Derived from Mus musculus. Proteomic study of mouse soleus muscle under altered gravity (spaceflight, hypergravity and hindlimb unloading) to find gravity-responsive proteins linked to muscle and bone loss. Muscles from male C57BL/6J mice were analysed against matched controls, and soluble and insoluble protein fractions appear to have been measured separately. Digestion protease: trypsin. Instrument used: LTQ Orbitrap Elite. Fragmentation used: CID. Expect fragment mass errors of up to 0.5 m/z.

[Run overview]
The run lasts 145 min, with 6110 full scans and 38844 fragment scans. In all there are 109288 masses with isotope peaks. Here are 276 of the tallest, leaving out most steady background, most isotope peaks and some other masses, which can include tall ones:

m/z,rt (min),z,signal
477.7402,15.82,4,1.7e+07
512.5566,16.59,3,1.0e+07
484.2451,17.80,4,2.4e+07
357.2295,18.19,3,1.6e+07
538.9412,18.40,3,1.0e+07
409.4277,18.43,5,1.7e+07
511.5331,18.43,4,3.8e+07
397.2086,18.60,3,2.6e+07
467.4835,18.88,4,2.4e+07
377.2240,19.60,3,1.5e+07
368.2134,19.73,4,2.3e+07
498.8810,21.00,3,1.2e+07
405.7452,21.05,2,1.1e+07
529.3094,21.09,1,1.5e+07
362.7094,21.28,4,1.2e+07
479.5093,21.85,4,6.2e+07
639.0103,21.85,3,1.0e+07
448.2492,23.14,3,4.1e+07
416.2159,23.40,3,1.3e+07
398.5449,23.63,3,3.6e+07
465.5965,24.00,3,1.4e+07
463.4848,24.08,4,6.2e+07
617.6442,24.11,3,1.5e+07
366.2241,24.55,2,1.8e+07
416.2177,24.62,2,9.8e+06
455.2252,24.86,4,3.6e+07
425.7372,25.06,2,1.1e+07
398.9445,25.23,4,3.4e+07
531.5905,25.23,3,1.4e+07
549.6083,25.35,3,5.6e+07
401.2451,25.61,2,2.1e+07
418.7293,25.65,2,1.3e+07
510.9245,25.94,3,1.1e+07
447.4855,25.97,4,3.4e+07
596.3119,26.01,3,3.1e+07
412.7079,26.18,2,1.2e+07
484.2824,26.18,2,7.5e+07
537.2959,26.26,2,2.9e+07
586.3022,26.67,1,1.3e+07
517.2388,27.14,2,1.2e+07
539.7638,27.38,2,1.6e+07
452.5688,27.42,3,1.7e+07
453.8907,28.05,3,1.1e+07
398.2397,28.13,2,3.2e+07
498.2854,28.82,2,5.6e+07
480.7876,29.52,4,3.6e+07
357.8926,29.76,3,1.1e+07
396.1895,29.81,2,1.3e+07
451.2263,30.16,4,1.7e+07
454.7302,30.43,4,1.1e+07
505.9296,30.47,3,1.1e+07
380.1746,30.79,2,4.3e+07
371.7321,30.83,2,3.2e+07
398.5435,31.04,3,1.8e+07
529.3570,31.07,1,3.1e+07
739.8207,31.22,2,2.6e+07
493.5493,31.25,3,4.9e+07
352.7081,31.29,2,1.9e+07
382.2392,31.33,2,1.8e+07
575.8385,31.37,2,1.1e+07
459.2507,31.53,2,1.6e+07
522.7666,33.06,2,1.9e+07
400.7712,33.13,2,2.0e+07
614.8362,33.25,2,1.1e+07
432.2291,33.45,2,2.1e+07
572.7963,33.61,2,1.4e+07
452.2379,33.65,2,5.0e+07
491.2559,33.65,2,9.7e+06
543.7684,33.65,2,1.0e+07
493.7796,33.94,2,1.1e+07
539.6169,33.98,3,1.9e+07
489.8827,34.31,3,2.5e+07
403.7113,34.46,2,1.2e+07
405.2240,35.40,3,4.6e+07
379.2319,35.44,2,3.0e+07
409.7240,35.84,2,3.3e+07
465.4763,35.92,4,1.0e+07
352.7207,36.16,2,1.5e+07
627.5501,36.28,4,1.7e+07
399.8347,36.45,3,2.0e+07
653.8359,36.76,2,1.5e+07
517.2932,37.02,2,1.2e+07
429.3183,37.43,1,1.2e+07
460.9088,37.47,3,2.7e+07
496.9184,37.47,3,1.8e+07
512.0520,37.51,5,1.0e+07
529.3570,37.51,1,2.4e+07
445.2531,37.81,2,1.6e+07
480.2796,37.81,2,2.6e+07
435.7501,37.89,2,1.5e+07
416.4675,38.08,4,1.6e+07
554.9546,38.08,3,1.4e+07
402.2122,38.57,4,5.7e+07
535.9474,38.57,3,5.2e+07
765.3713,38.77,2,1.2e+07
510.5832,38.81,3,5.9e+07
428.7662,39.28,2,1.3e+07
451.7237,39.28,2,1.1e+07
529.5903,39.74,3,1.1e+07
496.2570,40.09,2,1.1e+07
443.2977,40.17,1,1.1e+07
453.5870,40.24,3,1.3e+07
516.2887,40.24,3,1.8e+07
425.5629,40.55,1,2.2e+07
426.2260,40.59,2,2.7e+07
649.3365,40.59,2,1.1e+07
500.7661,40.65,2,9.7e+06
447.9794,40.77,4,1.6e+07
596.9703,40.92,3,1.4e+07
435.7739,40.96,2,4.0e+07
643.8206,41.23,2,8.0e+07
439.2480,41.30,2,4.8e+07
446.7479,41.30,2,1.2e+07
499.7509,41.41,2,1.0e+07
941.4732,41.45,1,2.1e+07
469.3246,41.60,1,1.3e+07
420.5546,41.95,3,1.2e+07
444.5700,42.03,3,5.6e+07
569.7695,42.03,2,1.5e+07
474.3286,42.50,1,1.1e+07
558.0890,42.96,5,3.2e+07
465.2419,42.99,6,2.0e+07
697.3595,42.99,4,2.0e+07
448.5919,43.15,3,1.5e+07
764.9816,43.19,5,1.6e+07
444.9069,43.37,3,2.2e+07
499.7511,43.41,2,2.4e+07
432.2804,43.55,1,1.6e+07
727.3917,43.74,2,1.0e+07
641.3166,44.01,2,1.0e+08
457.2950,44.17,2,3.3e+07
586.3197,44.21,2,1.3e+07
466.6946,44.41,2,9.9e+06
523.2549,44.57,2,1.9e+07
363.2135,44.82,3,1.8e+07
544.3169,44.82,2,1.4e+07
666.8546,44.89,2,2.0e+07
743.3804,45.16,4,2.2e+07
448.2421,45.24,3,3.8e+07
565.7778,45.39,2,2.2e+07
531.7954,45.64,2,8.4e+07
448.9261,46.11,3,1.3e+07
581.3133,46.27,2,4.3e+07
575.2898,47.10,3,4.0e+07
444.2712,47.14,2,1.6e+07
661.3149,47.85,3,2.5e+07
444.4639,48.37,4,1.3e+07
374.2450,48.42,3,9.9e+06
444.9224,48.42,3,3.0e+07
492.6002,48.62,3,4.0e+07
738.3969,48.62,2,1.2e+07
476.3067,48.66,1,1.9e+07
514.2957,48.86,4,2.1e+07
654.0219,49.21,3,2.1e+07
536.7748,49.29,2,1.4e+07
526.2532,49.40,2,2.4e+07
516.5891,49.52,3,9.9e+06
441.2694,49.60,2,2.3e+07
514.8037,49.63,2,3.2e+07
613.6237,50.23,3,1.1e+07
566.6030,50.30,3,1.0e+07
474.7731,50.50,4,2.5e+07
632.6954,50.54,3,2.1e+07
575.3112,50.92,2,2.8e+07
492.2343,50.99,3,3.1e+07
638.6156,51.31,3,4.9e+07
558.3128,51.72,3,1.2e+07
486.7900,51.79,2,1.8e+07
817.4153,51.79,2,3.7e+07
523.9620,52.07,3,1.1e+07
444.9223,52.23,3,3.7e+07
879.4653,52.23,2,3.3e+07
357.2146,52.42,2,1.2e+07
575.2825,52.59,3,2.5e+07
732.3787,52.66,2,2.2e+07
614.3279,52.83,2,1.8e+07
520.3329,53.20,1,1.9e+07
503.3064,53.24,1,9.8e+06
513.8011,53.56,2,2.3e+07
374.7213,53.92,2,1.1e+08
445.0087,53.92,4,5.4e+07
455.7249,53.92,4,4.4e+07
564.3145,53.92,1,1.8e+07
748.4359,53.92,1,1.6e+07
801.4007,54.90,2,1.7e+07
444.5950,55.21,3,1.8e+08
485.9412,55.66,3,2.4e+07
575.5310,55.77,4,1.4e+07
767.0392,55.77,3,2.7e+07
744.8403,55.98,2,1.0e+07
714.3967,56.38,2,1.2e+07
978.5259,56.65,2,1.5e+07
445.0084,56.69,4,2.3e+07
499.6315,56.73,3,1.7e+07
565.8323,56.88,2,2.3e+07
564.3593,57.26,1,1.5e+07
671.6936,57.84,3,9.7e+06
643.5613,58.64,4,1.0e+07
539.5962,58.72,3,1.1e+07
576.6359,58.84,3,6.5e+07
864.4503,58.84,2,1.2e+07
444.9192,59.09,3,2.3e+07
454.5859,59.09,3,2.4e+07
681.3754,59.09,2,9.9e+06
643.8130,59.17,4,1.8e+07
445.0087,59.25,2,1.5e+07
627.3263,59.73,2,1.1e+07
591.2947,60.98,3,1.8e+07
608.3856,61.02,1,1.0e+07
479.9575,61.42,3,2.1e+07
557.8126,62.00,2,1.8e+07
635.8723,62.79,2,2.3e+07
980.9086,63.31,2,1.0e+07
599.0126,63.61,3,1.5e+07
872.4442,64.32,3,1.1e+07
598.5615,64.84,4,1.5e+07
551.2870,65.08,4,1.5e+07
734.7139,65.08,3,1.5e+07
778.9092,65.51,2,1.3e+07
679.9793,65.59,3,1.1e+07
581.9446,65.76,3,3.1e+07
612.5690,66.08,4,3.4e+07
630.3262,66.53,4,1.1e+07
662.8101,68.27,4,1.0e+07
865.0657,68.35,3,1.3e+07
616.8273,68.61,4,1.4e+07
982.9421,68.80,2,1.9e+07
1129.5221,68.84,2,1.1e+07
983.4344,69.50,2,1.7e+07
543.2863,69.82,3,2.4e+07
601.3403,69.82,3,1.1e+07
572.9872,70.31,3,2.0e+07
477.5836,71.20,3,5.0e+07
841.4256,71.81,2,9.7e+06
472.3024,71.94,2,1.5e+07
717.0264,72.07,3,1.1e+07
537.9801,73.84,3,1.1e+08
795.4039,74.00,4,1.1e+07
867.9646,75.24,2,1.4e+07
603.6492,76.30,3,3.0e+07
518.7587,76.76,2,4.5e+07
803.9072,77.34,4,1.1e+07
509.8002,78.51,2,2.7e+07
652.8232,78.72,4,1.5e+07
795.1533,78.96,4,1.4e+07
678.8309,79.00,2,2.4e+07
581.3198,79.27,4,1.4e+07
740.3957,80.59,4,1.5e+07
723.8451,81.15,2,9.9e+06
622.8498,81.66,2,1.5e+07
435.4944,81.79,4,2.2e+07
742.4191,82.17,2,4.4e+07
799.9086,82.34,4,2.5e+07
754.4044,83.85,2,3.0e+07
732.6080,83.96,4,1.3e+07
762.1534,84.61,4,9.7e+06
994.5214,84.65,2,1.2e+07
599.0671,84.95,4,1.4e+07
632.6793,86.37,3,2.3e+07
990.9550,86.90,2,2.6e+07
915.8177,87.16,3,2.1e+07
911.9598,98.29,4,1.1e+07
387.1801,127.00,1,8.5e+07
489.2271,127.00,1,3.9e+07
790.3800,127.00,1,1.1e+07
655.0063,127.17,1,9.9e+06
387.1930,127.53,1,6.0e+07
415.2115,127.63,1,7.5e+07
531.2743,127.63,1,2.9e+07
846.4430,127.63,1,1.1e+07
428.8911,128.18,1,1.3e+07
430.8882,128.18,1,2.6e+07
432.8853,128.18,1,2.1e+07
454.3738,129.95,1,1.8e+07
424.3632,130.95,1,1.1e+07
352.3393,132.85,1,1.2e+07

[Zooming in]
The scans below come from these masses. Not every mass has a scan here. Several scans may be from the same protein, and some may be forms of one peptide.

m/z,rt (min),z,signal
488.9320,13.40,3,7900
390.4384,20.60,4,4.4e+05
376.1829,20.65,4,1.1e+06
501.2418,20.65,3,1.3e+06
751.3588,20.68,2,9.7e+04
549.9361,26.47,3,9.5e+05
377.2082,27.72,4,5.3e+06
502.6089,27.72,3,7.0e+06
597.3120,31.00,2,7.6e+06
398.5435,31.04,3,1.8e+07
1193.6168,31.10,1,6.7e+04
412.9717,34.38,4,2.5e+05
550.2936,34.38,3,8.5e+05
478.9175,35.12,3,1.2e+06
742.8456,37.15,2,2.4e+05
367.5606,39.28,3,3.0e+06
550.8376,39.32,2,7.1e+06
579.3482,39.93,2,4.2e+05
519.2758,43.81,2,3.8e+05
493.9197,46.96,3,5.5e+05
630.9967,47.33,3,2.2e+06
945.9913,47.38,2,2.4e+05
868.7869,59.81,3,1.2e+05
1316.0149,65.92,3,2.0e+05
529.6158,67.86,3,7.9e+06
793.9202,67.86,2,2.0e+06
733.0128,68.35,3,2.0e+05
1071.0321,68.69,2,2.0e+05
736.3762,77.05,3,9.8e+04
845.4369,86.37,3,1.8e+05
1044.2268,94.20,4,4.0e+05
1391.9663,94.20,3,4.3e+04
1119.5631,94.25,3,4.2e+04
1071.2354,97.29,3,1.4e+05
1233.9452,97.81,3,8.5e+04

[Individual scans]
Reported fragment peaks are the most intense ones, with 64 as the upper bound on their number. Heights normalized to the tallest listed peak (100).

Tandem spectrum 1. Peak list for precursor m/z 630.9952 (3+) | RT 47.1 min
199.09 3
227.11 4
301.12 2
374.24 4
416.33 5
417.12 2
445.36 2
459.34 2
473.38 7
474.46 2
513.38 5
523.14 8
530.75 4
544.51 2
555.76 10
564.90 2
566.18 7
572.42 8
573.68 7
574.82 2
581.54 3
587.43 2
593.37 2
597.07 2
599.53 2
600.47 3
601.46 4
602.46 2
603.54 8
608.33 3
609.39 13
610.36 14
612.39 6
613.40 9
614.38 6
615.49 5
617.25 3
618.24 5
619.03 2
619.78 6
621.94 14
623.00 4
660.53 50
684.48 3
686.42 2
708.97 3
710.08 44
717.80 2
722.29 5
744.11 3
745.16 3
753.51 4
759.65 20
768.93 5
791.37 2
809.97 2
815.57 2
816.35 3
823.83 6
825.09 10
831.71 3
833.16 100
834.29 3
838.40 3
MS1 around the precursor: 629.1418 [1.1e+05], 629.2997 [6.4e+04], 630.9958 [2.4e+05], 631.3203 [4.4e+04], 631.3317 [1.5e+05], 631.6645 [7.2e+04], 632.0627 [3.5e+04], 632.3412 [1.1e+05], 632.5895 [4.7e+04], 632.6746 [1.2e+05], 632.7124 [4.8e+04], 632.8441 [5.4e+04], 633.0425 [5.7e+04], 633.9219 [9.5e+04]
Peak annotations:
mz,ion
833.16,y8
759.65,b7
473.38,y5
416.33,y4
834.29,y8 M+1
831.71,y16++
Putative IDs:
#1 DLNMVVSAARISC(cam)GGAIR at M+1	fairly high, 95%

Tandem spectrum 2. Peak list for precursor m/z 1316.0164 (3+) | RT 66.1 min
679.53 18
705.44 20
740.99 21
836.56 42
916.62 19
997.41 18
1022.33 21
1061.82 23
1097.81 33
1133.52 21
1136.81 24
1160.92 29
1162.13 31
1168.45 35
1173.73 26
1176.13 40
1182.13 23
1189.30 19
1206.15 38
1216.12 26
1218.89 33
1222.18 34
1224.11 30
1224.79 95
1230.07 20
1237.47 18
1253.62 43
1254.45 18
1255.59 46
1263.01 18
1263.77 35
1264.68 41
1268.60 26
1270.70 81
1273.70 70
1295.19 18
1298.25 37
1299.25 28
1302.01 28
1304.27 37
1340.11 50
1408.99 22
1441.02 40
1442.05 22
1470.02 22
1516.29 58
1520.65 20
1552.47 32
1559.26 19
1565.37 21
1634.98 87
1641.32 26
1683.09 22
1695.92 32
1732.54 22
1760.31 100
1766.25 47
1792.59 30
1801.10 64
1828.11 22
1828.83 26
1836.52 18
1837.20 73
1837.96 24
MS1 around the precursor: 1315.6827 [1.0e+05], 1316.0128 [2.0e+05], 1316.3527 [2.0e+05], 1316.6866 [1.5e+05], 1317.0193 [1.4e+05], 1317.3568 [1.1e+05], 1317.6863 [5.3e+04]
Peak annotations:
mz,ion
1760.31,b32++
1224.79,y34+++
1270.70,y35+++
1801.10,y33++
1340.11,b24++
1255.59,y23++
1253.62,b22++
1441.02,y14
1206.15,b33+++
1097.81,b19++
1695.92,b31++
1173.73,b32+++
1268.60,y12
1828.83,a16
1182.13,y22-H2O++
1061.82,b18++
1442.05,y14 M+1
1520.65,y28++
997.41,b17++
679.53,b6
1836.52,y34++
Putative IDs:
#1 HHAAYVNNLN(deam)ATEEKYHEALAKGDVTTQVALQPALK	very low, 35%
#2 HHAAYVN(deam)NLNATEEKYHEALAKGDVTTQVALQPALK	very low, 20%
#3 HHAAYVNN(deam)LNATEEKYHEALAKGDVTTQVALQPALK	very low, 20%
#4 none of these	very low, 25%
These differ only in where the modification sits.

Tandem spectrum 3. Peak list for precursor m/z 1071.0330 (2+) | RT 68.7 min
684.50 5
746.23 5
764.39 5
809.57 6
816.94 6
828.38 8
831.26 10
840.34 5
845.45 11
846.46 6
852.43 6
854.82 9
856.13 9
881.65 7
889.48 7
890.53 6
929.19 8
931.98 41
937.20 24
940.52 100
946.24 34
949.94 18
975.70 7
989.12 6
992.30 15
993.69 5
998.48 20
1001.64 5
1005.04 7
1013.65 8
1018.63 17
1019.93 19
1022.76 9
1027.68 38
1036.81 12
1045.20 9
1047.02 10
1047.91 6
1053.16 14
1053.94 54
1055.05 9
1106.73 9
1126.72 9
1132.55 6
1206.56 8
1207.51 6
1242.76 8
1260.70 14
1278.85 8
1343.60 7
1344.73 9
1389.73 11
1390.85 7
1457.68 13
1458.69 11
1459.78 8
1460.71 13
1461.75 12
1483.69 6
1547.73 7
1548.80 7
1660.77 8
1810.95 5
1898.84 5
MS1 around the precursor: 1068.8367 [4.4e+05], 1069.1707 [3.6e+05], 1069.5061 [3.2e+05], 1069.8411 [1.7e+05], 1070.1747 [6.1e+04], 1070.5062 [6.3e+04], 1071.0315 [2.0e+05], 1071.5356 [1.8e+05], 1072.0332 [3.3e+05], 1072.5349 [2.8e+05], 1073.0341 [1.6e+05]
Peak annotations:
mz,ion
940.52,y17++
992.30,y8
845.45,y7
854.82,y14++
828.38,y7-NH3
1206.56,y10
1343.60,y11
1207.51,y10 M+1
1132.55,b11-NH3
846.46,y7 M+1
1810.95,b16
Putative IDs:
#1 FNGGGHIN(deam)HTIFWTNLSPK	low, 40%
#2 FN(deam)GGGHINHTIFWTNLSPK	very low, 20%
#3 none of these	low, 40%
These differ only in where the modification sits.

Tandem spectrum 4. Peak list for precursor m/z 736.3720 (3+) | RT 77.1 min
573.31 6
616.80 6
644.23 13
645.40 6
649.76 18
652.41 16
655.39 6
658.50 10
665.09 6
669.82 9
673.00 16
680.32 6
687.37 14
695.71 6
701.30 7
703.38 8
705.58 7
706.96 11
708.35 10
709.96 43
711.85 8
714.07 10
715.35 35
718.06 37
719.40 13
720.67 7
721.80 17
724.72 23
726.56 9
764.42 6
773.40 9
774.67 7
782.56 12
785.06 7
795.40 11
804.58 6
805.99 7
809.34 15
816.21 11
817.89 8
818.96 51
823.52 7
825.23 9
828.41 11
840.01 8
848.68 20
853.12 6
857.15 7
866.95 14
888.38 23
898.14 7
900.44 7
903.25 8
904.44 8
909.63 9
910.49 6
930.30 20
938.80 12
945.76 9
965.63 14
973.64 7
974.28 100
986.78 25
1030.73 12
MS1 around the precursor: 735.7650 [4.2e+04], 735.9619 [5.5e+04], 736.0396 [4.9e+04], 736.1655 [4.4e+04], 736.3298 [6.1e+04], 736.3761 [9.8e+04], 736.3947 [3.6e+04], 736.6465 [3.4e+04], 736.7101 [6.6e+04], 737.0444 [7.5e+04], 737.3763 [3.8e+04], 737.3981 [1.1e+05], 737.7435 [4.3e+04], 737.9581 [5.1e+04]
Peak annotations:
mz,ion
974.28,y18++
718.06,b12++
652.41,b11++
644.23,y7
938.80,b17++
1030.73,y19++
782.56,b13++
708.35,y13++
945.76,y17++
773.40,y8
903.25,b16++
817.89,b14++
823.52,y15++
645.40,y7 M+1
616.80,b10++
573.31,y6
Putative IDs:
#1 FLGDEETVRK(cam)AMEAVAAQGK	very low, 35%
#2 none of these	medium, 65%

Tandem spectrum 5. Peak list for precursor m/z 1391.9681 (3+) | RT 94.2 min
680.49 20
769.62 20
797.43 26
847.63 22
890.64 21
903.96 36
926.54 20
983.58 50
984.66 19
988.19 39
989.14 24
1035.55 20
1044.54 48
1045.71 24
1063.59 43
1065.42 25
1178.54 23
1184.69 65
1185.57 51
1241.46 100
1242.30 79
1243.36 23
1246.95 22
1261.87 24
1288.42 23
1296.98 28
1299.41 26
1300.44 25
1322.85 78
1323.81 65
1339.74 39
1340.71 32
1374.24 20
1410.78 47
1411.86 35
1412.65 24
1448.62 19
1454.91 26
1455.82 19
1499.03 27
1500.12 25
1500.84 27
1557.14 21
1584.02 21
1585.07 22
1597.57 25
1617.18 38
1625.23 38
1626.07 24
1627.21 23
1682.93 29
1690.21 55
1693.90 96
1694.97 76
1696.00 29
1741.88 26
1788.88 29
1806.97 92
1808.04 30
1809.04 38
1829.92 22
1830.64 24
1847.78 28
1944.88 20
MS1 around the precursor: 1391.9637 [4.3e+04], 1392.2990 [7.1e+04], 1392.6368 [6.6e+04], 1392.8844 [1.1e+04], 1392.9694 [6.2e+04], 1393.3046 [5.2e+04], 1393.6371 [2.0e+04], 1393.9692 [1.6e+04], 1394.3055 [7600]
Peak annotations:
mz,ion
1241.46,y22++
1693.90,b15
1806.97,b16
1322.85,y35+++
1694.97,b15 M+1
1184.69,y21++
983.58,y8
1410.78,b12
1063.59,b9
1339.74,y11
988.19,b18++
1625.23,y29++
903.96,b16++
1411.86,b12 M+1
1340.71,y11 M+1
1808.04,b16 M+1
1788.88,b16-H2O
1682.93,y14
1499.03,y27++
1454.91,y12
797.43,b7
1178.54,b10
1829.92,y15
1246.95,b23++
847.63,b15++
680.49,b6-H2O
926.54,b8
1944.88,y16
984.66,y8 M+1
1448.62,y26++
1455.82,y12 M+1
Putative IDs:
#1 AHC(cam)LSEVEHDTMPADLPAIAADFVEDQEVC(cam)KNYAEAK	fairly high, 90%

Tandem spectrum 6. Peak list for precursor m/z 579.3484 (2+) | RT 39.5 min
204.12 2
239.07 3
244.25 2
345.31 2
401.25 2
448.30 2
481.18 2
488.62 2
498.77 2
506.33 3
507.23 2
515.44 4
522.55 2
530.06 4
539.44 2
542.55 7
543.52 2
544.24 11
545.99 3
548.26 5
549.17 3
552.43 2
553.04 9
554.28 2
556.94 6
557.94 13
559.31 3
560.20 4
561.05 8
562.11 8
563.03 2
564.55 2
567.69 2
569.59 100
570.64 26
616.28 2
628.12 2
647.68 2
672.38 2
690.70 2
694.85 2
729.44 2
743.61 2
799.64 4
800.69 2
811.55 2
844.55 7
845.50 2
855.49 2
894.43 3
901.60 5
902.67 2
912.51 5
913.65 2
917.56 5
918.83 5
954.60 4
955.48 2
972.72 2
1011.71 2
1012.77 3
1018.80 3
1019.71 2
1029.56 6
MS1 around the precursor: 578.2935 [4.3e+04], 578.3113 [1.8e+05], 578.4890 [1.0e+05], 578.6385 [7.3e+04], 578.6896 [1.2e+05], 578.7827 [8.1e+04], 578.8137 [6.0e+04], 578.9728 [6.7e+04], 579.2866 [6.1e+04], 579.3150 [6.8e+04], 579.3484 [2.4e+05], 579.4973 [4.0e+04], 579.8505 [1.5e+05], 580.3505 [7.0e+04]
Peak annotations: none made
Putative IDs: no peptide assigned

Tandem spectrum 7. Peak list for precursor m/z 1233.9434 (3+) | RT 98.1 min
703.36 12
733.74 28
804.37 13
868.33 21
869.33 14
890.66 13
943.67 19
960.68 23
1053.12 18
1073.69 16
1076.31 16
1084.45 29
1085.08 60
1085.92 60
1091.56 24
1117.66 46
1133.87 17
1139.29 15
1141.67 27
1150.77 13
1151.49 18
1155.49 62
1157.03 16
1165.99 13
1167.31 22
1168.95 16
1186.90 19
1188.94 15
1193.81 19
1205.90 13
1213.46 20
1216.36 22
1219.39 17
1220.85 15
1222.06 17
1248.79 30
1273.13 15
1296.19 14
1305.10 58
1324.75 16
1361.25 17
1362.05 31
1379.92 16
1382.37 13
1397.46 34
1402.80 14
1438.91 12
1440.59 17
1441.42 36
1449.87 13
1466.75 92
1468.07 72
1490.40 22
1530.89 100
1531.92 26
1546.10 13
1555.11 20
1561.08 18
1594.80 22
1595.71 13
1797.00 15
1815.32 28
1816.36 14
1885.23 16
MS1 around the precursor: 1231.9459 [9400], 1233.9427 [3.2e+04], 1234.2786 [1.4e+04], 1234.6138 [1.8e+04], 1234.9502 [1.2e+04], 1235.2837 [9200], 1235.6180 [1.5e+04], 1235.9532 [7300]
Peak annotations:
mz,ion
1530.89,b15
1466.75,y13
1155.49,y10
1085.08,y31+++
1305.10,y24++
1117.66,b22++
1397.46,y26++
1362.05,y25++
1248.79,y23++
1084.45,y9
1531.92,b15 M+1
1091.56,b11
1490.40,y28++
868.33,y7
1555.11,y29++
1151.49,y33+++
1053.12,b21++
1440.59,y27++
1273.13,b25++
1296.19,y24-H2O++
869.33,y7 M+1
1595.71,y14
1165.99,b23++
703.36,b7-H2O
Putative IDs:
#1 FTQAGSEVSALLGRIPSAVGYQ(deam)PTLATDMGTM(ox)QER	low, 50%
#2 FTQAGSEVSALLGRIPSAVGYQ(deam)PTLATDM(ox)GTMQER	very low, 30%
#3 FTQAGSEVSALLGR(cit)IPSAVGYQPTLATDM(ox)GTMQER	very low, 10%
These differ only in where the modification sits.

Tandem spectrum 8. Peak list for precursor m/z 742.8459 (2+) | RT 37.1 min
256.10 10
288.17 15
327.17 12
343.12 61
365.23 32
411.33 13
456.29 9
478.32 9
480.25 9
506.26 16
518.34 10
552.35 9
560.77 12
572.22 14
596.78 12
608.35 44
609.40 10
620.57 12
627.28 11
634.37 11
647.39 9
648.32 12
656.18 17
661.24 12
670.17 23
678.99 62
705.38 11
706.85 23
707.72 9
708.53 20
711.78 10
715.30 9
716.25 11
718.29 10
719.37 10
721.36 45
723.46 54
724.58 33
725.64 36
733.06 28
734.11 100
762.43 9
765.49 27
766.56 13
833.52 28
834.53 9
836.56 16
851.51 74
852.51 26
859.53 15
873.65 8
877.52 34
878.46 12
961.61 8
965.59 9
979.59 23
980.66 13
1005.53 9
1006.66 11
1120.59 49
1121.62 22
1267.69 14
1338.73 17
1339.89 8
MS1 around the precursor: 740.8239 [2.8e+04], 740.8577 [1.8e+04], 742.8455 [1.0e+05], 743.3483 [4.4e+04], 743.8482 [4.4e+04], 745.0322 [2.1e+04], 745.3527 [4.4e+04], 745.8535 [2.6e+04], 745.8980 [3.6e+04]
Peak annotations:
mz,ion
734.11,precursor-H2O++
851.51,y8
343.12,b3
723.46,y7
1120.59,b10
608.35,y6
877.52,b7
724.58,y7 M+1
365.23,y3
833.52,y8-H2O
852.51,y8 M+1
979.59,y9
1121.62,b10 M+1
1338.73,b12
506.26,b4
859.53,b7-H2O
1267.69,b11
980.66,y9 M+1
878.46,b7 M+1
705.38,y7-H2O
634.37,b5
609.40,y6 M+1
834.53,y8-H2O M+1
480.25,y4
762.43,b6
1005.53,b9
478.32,a4
1339.89,b12 M+1
961.61,y9-H2O
Putative IDs:
#1 C(cam)AQ(-nh3)YKKDGADFAK	medium, 75%
#2 none of these	very low, 25%

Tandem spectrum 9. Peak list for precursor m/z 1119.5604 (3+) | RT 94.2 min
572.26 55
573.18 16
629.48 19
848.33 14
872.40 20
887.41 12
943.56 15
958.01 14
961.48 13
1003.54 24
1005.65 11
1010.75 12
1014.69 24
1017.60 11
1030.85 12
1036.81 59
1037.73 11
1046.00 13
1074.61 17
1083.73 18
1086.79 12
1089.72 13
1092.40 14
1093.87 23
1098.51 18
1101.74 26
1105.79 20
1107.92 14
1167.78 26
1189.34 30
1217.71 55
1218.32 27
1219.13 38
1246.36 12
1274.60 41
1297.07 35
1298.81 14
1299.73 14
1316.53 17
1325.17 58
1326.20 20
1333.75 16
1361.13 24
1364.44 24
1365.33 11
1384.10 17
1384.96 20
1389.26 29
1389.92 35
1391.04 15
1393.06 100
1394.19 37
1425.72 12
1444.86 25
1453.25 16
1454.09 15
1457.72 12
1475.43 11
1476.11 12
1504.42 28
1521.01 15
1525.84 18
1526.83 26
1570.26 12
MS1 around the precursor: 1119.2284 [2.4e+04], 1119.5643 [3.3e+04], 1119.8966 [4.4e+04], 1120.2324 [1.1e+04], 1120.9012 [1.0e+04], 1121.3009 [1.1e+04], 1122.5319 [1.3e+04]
Peak annotations:
mz,ion
1393.06,b24++
1036.81,y28+++
1325.17,y24++
572.26,y6
1274.60,y23++
1389.92,y25++
1504.42,y27++
1218.32,y22++
1167.78,y21++
573.18,y6 M+1
1521.01,b27++
848.33,b15++
1570.26,b28++
1010.75,y18++
Putative IDs:
#1 TFTTQETITNAETAK(cm)EWFLEAAKDPSAVAK	low, 45%
#2 TFTTQETITNAETAKEWFLEAAK(cm)DPSAVAK	very low, 15%
#3 none of these	low, 40%
These differ only in where the modification sits.

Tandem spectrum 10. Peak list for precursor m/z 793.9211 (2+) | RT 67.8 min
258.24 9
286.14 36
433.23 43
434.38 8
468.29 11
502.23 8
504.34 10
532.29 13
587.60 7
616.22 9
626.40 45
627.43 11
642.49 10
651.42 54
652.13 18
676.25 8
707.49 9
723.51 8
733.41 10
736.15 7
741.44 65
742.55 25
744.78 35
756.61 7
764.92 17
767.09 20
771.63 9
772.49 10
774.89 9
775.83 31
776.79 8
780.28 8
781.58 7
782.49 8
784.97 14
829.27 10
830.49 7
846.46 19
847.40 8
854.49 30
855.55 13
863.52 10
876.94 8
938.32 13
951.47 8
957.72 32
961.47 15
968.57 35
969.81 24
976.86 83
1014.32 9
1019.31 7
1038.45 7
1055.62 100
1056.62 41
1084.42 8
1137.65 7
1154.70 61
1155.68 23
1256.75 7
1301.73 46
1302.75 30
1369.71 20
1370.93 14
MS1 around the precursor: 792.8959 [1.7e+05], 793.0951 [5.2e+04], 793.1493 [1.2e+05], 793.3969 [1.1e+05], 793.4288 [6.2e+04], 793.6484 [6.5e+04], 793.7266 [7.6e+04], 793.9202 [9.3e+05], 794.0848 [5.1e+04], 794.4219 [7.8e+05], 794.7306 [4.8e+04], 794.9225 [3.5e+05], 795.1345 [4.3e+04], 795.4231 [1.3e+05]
Peak annotations:
mz,ion
1055.62,y10
741.44,y7
1154.70,y11
651.42,y12++
1301.73,y12
626.40,y6
433.23,b3
1056.62,y10 M+1
286.14,b2
744.78,y13++
968.57,y9
854.49,y8
1302.75,y12 M+1
742.55,y7 M+1
1155.68,y11 M+1
1369.71,b12
846.46,b7
961.47,b8
784.97,precursor-H2O++
532.29,b4
855.55,y8 M+1
468.29,y4
627.43,y6 M+1
733.41,b6
504.34,a4
642.49,y12-H2O++
258.24,a2
951.47,y9-NH3
847.40,b7 M+1
434.38,b3 M+1
1256.75,b11
1137.65,y11-NH3
1038.45,y10-NH3
Putative IDs:
#1 VWFVSNIDGTHIAK	high, 99%

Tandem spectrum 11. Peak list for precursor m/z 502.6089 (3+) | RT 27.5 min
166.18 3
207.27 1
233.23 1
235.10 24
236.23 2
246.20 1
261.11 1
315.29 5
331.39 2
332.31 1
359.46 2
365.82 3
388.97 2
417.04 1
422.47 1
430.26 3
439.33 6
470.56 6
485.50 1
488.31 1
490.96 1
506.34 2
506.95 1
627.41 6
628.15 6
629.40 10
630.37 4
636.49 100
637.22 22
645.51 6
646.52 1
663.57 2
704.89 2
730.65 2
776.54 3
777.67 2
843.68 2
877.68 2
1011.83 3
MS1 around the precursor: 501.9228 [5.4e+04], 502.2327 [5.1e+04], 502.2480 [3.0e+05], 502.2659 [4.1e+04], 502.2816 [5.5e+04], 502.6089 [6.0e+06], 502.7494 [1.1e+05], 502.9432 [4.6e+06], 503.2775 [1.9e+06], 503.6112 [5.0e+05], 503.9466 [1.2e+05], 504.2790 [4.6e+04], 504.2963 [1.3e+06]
Peak annotations:
mz,ion
636.49,y11++
235.10,b2
629.40,y5
470.56,y12+++
645.51,b6-H2O
439.33,b8++
630.37,y5 M+1
776.54,b7
365.82,y6++
1011.83,y9
730.65,y6
877.68,b8
663.57,b6
777.67,b7 M+1
843.68,y7
646.52,b6-H2O M+1
Putative IDs:
#1 PHPYPALTPEQKK	high, 99%

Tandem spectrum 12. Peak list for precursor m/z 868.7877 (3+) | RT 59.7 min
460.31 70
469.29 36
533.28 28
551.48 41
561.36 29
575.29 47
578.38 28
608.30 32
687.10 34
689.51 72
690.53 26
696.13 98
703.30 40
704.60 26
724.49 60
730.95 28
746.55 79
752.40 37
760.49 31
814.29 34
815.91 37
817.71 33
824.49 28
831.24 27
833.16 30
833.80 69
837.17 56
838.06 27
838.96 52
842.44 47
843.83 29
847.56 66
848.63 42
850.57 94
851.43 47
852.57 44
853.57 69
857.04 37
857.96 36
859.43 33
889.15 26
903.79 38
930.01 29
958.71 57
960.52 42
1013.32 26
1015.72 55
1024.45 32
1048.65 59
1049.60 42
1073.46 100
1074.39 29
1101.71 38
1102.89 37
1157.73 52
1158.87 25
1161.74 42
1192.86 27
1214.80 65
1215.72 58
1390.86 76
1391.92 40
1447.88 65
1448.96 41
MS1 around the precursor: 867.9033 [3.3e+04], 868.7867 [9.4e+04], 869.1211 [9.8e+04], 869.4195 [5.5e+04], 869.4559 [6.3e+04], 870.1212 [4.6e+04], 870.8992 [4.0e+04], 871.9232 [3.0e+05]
Peak annotations:
mz,ion
1073.46,b18++
696.13,y12++
746.55,b6
1390.86,y12
460.31,y4
1214.80,b10
1015.72,b17++
575.29,y5
551.48,b9++
703.30,y6
1391.92,y12 M+1
1101.71,b9
903.79,y8
752.40,y13++
930.01,y16++
561.36,b5
533.28,a5
1192.86,y10
Putative IDs:
#1 RYAGLK(cam)PEELPTC(cam)ESLKDTIAR	very low, 25%
#2 none of these	medium, 75%

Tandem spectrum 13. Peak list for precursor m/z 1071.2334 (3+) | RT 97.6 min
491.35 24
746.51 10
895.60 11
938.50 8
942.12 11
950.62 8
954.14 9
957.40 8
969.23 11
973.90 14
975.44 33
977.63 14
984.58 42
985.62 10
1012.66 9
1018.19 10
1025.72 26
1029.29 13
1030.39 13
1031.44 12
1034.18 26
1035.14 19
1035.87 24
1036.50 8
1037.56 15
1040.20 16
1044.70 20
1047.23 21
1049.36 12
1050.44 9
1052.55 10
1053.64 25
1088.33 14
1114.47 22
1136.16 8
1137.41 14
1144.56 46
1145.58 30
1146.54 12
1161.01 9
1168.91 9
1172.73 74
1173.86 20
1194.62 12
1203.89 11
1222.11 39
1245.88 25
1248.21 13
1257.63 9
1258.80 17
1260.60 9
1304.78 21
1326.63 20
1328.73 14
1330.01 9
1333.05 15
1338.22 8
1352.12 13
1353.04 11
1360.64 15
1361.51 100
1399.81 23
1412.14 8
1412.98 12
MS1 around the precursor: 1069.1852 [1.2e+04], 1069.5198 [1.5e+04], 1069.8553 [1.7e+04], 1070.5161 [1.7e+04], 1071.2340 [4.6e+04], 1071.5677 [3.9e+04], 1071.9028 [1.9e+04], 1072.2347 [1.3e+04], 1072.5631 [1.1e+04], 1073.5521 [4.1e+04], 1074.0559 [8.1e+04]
Peak annotations:
mz,ion
1144.56,y10
984.58,y9
1145.58,y10 M+1
1034.18,b21++
491.35,y4
1399.81,y13 or b13
1114.47,b22++
1044.70,b10
977.63,b20++
1328.73,y12
942.12,b19++
985.62,y9 M+1
1257.63,y11
957.40,b9
Putative IDs:
#1 ASLQELDLSSNKLGNAGIAALC(cam)PGLLLPSC(cam)K at M+1	low, 55%
#2 ASLQELDLSSNKLGN(deam)AGIAALC(cam)PGLLLPSC(cam)K	very low, 20%
#3 ASLQELDLSSN(deam)KLGNAGIAALC(cam)PGLLLPSC(cam)K	very low, 10%
#4 none of these	very low, 15%

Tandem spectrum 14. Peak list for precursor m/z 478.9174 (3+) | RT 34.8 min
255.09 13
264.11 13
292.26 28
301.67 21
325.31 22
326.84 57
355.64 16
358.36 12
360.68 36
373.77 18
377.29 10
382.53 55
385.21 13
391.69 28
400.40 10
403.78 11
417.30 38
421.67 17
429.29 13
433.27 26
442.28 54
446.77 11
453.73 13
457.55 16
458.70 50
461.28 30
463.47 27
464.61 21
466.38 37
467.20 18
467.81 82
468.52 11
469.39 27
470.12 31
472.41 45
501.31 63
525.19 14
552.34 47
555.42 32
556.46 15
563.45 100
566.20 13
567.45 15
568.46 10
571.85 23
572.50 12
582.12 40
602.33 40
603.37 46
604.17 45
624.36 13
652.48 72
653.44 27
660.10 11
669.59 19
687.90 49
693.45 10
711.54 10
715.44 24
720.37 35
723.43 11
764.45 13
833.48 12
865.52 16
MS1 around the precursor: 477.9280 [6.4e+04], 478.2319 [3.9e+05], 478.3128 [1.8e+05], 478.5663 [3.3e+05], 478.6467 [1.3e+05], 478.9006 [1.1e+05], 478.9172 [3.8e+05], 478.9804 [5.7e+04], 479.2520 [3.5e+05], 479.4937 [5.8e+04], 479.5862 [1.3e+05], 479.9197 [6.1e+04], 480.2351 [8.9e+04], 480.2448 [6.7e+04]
Peak annotations:
mz,ion
467.81,b8++
501.31,y4
442.28,y8++
552.34,b4
602.33,y5
417.30,b7++
360.68,b6++
720.37,b6
292.26,b2
715.44,y6
325.31,b5++
301.67,y5++
669.59,y11++
358.36,y6++
572.50,y10++
833.48,b7
Putative IDs:
#1 PH(cam)PYPALTPEQK	medium, 65%
#2 (cam)-PHPYPALTPEQK	very low, 25%
These differ only in where the modification sits.

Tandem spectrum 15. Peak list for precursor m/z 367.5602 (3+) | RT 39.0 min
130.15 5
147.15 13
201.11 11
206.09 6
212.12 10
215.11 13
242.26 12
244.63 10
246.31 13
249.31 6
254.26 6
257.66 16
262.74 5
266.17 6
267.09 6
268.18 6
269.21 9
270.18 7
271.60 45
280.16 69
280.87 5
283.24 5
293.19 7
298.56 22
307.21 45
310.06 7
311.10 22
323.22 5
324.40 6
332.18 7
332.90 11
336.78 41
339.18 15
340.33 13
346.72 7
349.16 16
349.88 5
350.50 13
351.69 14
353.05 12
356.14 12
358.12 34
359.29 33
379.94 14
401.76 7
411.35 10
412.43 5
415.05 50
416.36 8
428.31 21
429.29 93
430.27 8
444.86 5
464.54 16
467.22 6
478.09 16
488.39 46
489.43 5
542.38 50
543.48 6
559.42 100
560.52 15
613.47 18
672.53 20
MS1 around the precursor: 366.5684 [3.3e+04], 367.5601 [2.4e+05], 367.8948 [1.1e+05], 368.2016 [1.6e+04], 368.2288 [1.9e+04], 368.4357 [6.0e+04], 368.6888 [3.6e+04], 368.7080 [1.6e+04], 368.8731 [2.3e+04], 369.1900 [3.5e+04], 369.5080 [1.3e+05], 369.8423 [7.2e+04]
Peak annotations:
mz,ion
559.42,y5
429.29,b4
280.16,y5++
542.38,b5
488.39,y4
307.21,b6++
271.60,b5++
336.78,y6++
359.29,y3
428.31,b8++
672.53,y6
613.47,b6
478.09,b9++ or y9-H2O++
560.52,y5 M+1
246.31,y2
215.11,b4++
147.15,y1
411.35,b4-H2O
430.27,b4 M+1
543.48,b5 M+1
489.43,y4 M+1
130.15,y1-NH3
Putative IDs:
#1 KQTALAELVK	high, 99%

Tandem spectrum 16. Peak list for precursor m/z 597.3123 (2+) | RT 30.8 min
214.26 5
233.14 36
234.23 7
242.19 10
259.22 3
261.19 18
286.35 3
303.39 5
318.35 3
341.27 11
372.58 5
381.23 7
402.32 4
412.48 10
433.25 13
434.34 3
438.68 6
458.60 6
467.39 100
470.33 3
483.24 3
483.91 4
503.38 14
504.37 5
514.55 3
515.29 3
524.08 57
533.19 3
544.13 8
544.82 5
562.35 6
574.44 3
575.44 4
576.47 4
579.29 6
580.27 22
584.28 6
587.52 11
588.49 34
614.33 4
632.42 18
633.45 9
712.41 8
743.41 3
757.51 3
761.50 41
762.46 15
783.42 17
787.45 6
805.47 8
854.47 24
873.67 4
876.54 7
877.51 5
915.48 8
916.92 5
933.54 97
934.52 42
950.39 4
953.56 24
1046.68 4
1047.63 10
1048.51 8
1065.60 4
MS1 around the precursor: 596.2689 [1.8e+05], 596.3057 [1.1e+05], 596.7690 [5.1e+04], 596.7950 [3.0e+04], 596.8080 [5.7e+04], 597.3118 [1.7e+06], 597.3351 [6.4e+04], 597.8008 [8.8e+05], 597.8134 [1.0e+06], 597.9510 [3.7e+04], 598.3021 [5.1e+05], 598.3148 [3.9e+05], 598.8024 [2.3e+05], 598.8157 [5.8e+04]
Peak annotations:
mz,ion
467.39,y8++
933.54,y8
524.08,y9++
934.52,y8 M+1
761.50,y6
233.14,a2
588.49,precursor-H2O++
632.42,y5
261.19,b2
762.46,y6 M+1
503.38,y4
433.25,b4
1047.63,b9
633.45,y5 M+1
915.48,y8-H2O
876.54,y7
381.23,y6++
562.35,b5
303.39,y2
877.51,y7 M+1
504.37,y4 M+1
402.32,y3
614.33,y5-H2O
1046.68,y9
318.35,b3
434.34,b4 M+1
743.41,y6-H2O
Putative IDs:
#1 FLGDEETVRK	high, 99%

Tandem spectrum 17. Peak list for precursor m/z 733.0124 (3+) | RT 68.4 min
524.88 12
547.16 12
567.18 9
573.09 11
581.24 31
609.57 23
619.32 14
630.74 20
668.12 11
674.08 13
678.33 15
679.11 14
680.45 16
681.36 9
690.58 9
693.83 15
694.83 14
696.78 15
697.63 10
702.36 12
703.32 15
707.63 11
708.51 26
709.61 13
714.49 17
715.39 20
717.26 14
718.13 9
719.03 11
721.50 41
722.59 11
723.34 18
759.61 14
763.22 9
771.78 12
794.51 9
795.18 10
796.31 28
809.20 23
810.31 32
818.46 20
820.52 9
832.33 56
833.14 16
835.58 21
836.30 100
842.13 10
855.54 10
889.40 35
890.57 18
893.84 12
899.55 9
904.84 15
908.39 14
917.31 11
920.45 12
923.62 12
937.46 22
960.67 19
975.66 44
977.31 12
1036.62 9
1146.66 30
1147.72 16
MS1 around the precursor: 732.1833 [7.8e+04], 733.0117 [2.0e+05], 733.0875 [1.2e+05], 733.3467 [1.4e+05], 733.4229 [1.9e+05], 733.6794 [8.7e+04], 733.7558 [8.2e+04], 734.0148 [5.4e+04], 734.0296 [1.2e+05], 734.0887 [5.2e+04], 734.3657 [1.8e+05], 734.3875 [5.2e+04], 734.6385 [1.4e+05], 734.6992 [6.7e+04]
Peak annotations: none made
Putative IDs: no peptide assigned

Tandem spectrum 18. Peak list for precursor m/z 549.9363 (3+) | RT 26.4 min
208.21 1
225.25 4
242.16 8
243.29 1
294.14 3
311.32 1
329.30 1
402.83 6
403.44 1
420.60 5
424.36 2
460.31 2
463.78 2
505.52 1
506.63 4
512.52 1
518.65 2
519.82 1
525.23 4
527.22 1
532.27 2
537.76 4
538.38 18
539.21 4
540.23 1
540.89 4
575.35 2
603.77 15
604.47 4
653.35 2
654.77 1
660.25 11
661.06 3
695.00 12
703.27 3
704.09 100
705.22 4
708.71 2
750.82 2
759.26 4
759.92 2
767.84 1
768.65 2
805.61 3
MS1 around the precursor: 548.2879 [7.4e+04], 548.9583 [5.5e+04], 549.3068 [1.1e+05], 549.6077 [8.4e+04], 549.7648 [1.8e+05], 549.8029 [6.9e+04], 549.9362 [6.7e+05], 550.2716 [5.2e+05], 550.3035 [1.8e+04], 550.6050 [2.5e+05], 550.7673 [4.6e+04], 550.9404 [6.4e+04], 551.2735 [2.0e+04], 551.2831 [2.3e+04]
Peak annotations:
mz,ion
704.09,y12++
603.77,y10++
695.00,y12-H2O++
660.25,y11++
242.16,b2
537.76,b10++
225.25,b2-NH3
703.27,y5
Putative IDs:
#1 LQSIGTEN(deam)TEENRR	fairly high, 90%

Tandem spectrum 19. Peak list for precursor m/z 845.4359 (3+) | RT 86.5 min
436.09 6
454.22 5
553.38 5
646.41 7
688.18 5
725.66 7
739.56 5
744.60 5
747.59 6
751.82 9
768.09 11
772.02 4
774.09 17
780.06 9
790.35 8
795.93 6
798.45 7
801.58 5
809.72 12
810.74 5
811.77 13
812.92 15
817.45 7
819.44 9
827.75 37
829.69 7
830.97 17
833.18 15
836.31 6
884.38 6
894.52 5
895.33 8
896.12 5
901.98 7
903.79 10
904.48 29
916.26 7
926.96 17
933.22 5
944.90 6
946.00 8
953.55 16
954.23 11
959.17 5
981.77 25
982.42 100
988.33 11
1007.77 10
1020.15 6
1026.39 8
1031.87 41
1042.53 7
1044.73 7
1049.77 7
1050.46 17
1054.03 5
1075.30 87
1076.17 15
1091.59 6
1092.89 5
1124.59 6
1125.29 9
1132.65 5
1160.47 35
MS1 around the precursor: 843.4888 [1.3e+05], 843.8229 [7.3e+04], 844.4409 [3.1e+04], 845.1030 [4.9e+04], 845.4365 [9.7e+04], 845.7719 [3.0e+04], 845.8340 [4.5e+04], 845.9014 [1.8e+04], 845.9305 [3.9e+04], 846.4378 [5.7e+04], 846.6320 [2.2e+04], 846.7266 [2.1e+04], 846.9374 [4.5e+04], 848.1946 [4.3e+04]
Peak annotations:
mz,ion
982.42,y18++
1075.30,y20++
1031.87,y19++
1160.47,y22++
774.09,y22+++
830.97,y15-H2O++
953.55,y17++
811.77,y14++
768.09,y13++
903.79,y16++
819.44,b17-H2O++
901.98,b18++
1124.59,y21++
553.38,b6-H2O
959.17,b19++
739.56,y12++
894.52,b10-H2O
454.22,b5-H2O
Putative IDs:
#1 LTAVSVGVQGSGWGWLGFNKEQGR at M+1	low, 55%
#2 LTAVSVGVQGSGWGWLGFN(deam)KEQGR	very low, 20%
#3 LTAVSVGVQGSGWGWLGFNKEQ(deam)GR	very low, 10%
#4 none of these	very low, 15%

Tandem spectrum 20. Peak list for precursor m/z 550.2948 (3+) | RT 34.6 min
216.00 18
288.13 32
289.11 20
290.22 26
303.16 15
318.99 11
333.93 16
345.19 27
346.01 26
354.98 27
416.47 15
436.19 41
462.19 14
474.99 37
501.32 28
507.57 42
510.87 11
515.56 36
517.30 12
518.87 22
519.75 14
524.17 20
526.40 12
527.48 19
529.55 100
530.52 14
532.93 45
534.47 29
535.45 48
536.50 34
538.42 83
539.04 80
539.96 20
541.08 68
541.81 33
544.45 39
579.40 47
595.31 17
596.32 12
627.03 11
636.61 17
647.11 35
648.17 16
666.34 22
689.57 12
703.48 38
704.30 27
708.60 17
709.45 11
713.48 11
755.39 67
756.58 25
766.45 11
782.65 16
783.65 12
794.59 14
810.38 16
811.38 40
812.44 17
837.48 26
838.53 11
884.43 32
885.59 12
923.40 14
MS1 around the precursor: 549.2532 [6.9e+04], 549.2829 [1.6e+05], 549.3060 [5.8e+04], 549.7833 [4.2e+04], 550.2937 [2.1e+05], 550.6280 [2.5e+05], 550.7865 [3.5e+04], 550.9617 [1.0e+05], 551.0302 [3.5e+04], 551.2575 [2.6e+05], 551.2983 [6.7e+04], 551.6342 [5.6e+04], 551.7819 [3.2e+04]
Peak annotations:
mz,ion
579.40,y4
507.57,y12+++
544.45,precursor-H2O+++
703.48,y11++
647.11,y10++
837.48,y6
518.87,y8++
216.00,a2
708.60,y5
595.31,b5-H2O
303.16,y2
416.47,y3
838.53,y6 M+1
Putative IDs:
#1 ENLK(cam)AAQEEYIKR	fairly high, 85%
#2 none of these	very low, 15%

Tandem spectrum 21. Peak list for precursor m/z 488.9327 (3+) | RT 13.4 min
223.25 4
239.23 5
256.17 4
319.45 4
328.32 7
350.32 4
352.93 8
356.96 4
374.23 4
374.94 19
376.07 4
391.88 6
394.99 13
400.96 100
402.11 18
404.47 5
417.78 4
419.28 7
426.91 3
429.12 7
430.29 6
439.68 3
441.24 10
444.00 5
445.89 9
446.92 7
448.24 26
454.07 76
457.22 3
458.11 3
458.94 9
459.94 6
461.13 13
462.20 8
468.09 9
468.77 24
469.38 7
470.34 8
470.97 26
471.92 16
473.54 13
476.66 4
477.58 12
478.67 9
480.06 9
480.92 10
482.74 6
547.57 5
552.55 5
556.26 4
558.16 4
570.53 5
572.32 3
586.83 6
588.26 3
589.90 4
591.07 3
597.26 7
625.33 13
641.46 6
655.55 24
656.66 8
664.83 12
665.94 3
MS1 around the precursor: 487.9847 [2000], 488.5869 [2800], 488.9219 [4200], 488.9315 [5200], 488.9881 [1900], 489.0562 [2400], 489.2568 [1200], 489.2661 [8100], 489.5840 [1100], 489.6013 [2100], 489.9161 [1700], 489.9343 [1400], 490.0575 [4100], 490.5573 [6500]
Peak annotations: none made
Putative IDs: not identified

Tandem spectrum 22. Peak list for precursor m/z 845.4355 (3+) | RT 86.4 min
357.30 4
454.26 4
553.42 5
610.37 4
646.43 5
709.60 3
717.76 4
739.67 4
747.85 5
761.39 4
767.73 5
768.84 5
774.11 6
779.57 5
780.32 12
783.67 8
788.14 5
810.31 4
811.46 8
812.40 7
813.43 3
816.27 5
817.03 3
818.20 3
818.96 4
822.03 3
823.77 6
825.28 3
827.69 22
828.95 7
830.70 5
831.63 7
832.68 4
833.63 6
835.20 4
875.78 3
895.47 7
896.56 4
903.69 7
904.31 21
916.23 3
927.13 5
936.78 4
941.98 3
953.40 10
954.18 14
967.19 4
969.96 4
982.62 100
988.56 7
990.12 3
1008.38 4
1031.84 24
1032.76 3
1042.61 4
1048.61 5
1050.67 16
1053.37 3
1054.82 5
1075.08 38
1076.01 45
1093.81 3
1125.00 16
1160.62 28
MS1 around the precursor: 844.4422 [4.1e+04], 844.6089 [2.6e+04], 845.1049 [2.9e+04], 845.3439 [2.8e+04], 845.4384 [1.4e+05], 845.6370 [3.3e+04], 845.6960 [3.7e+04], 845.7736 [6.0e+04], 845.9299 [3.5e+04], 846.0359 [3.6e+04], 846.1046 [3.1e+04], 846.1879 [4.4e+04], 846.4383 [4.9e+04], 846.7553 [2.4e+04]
Peak annotations:
mz,ion
982.62,y18++
1076.01,y20++
1160.62,y22++
1031.84,y19++
904.31,y16++
1125.00,y21++
954.18,y17++
811.46,y14++
1048.61,y9
454.26,b5-H2O
610.37,b7-H2O
Putative IDs:
#1 LTAVSVGVQ(deam)GSGWGWLGFNKEQGR	fairly high, 90%

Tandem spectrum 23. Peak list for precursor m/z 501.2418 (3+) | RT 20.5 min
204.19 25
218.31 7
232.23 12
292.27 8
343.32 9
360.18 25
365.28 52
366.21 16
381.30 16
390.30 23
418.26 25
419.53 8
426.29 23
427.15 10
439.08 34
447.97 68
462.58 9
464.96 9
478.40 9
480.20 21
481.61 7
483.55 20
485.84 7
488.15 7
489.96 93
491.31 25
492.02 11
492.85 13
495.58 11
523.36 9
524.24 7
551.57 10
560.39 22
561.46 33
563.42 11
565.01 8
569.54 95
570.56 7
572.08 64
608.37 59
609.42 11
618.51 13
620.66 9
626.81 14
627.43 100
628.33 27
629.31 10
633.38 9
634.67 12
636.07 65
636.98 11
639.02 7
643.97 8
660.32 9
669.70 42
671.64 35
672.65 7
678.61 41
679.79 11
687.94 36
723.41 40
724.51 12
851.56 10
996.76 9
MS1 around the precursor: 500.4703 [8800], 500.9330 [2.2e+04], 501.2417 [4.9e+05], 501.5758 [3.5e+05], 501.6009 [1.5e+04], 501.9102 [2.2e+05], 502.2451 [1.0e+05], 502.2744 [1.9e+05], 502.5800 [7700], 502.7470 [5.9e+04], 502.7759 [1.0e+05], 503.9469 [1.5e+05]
Peak annotations:
mz,ion
569.54,b10++
447.97,b7++ or y12+++
636.07,y11++
572.08,y10++
608.37,y6
365.28,y3
678.61,b12++
723.41,y7
671.64,y12++
360.18,b3
204.19,a2
426.29,y8++
390.30,b6++
560.39,b10-H2O++
480.20,y4
366.21,y3 M+1
724.51,y7 M+1
495.58,precursor-H2O+++
609.42,y6 M+1
851.56,y8
523.36,b4
633.38,b5-H2O
218.31,y2
Putative IDs:
#1 C(cam)AQYKKDGADFAK	high, 99%

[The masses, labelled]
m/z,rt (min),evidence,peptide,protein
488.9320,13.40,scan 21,not assigned,-
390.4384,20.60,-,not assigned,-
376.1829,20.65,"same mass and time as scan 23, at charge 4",C(cam)AQYKKDGADFAK,Aldoa (or a close relative)
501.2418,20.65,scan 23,C(cam)AQYKKDGADFAK,Aldoa (or a close relative)
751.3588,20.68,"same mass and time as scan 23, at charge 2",C(cam)AQYKKDGADFAK,Aldoa (or a close relative)
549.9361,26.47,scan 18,LQSIGTEN(deam)TEENRR,Aldoa
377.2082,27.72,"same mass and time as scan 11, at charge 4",PHPYPALTPEQKK,Aldoa
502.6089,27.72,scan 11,PHPYPALTPEQKK,Aldoa
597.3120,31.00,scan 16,FLGDEETVRK,Pgam2 (or a close relative)
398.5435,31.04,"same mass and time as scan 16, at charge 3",FLGDEETVRK,Pgam2 (or a close relative)
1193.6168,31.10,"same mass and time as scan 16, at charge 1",FLGDEETVRK,Pgam2 (or a close relative)
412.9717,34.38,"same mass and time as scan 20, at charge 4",ENLK(cam)AAQEEYIKR,Aldoa
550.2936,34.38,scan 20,ENLK(cam)AAQEEYIKR,Aldoa
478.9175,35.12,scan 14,PH(cam)PYPALTPEQK (site uncertain),Aldoa
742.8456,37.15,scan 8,C(cam)AQ(-nh3)YKKDGADFAK (uncertain),"Aldoa (or a close relative), if the peptide is right"
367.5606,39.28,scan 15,KQTALAELVK,Alb
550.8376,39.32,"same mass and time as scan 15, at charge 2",KQTALAELVK,Alb
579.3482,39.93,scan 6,not assigned,-
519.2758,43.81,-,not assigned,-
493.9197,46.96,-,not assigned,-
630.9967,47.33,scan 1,DLNMVVSAARISC(cam)GGAIR at M+1,Ttn
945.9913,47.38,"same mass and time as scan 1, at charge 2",DLNMVVSAARISC(cam)GGAIR at M+1,Ttn
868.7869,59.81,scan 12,RYAGLK(cam)PEELPTC(cam)ESLKDTIAR (only a guess),"Pgam2, if the peptide is right"
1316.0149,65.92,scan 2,HHAAYVNNLN(deam)ATEEKYHEALAKGDVTTQVALQPALK (only a guess),"Sod2, if the peptide is right"
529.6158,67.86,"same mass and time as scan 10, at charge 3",VWFVSNIDGTHIAK,Gpi
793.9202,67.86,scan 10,VWFVSNIDGTHIAK,Gpi
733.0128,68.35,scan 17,not assigned,-
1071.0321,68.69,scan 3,FNGGGHIN(deam)HTIFWTNLSPK (only a guess),"Sod2, if the peptide is right"
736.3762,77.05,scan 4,FLGDEETVRK(cam)AMEAVAAQGK (only a guess),"Pgam2 (or a close relative), if the peptide is right"
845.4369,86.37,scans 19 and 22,LTAVSVGVQ(deam)GSGWGWLGFNKEQGR,Sod2
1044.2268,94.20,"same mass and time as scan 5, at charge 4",AHC(cam)LSEVEHDTMPADLPAIAADFVEDQEVC(cam)KNYAEAK,Alb
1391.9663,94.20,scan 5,AHC(cam)LSEVEHDTMPADLPAIAADFVEDQEVC(cam)KNYAEAK,Alb
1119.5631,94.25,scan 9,TFTTQETITNAETAK(cm)EWFLEAAKDPSAVAK (only a guess),"Gpi, if the peptide is right"
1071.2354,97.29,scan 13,ASLQELDLSSNKLGNAGIAALC(cam)PGLLLPSC(cam)K at M+1 (modification uncertain),Rnh1
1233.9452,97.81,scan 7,FTQAGSEVSALLGRIPSAVGYQ(deam)PTLATDMGTM(ox)QER (site uncertain),Atp5f1b

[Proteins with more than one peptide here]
- Scans 5 and 15: 2 peptides of Albumin (Alb, P07724). These scans cover residues 311-347 and 549-558 of its 608 residues.
- Scans 11, 14, 18, 20 and 23: 5 peptides of Fructose-bisphosphate aldolase A (Aldoa, P05064). These scans cover residues 2-14, 44-57, 135-147 and 319-331 of its 364 residues. 1 of the peptides could also come from a close relative. Scan 8 may belong here too.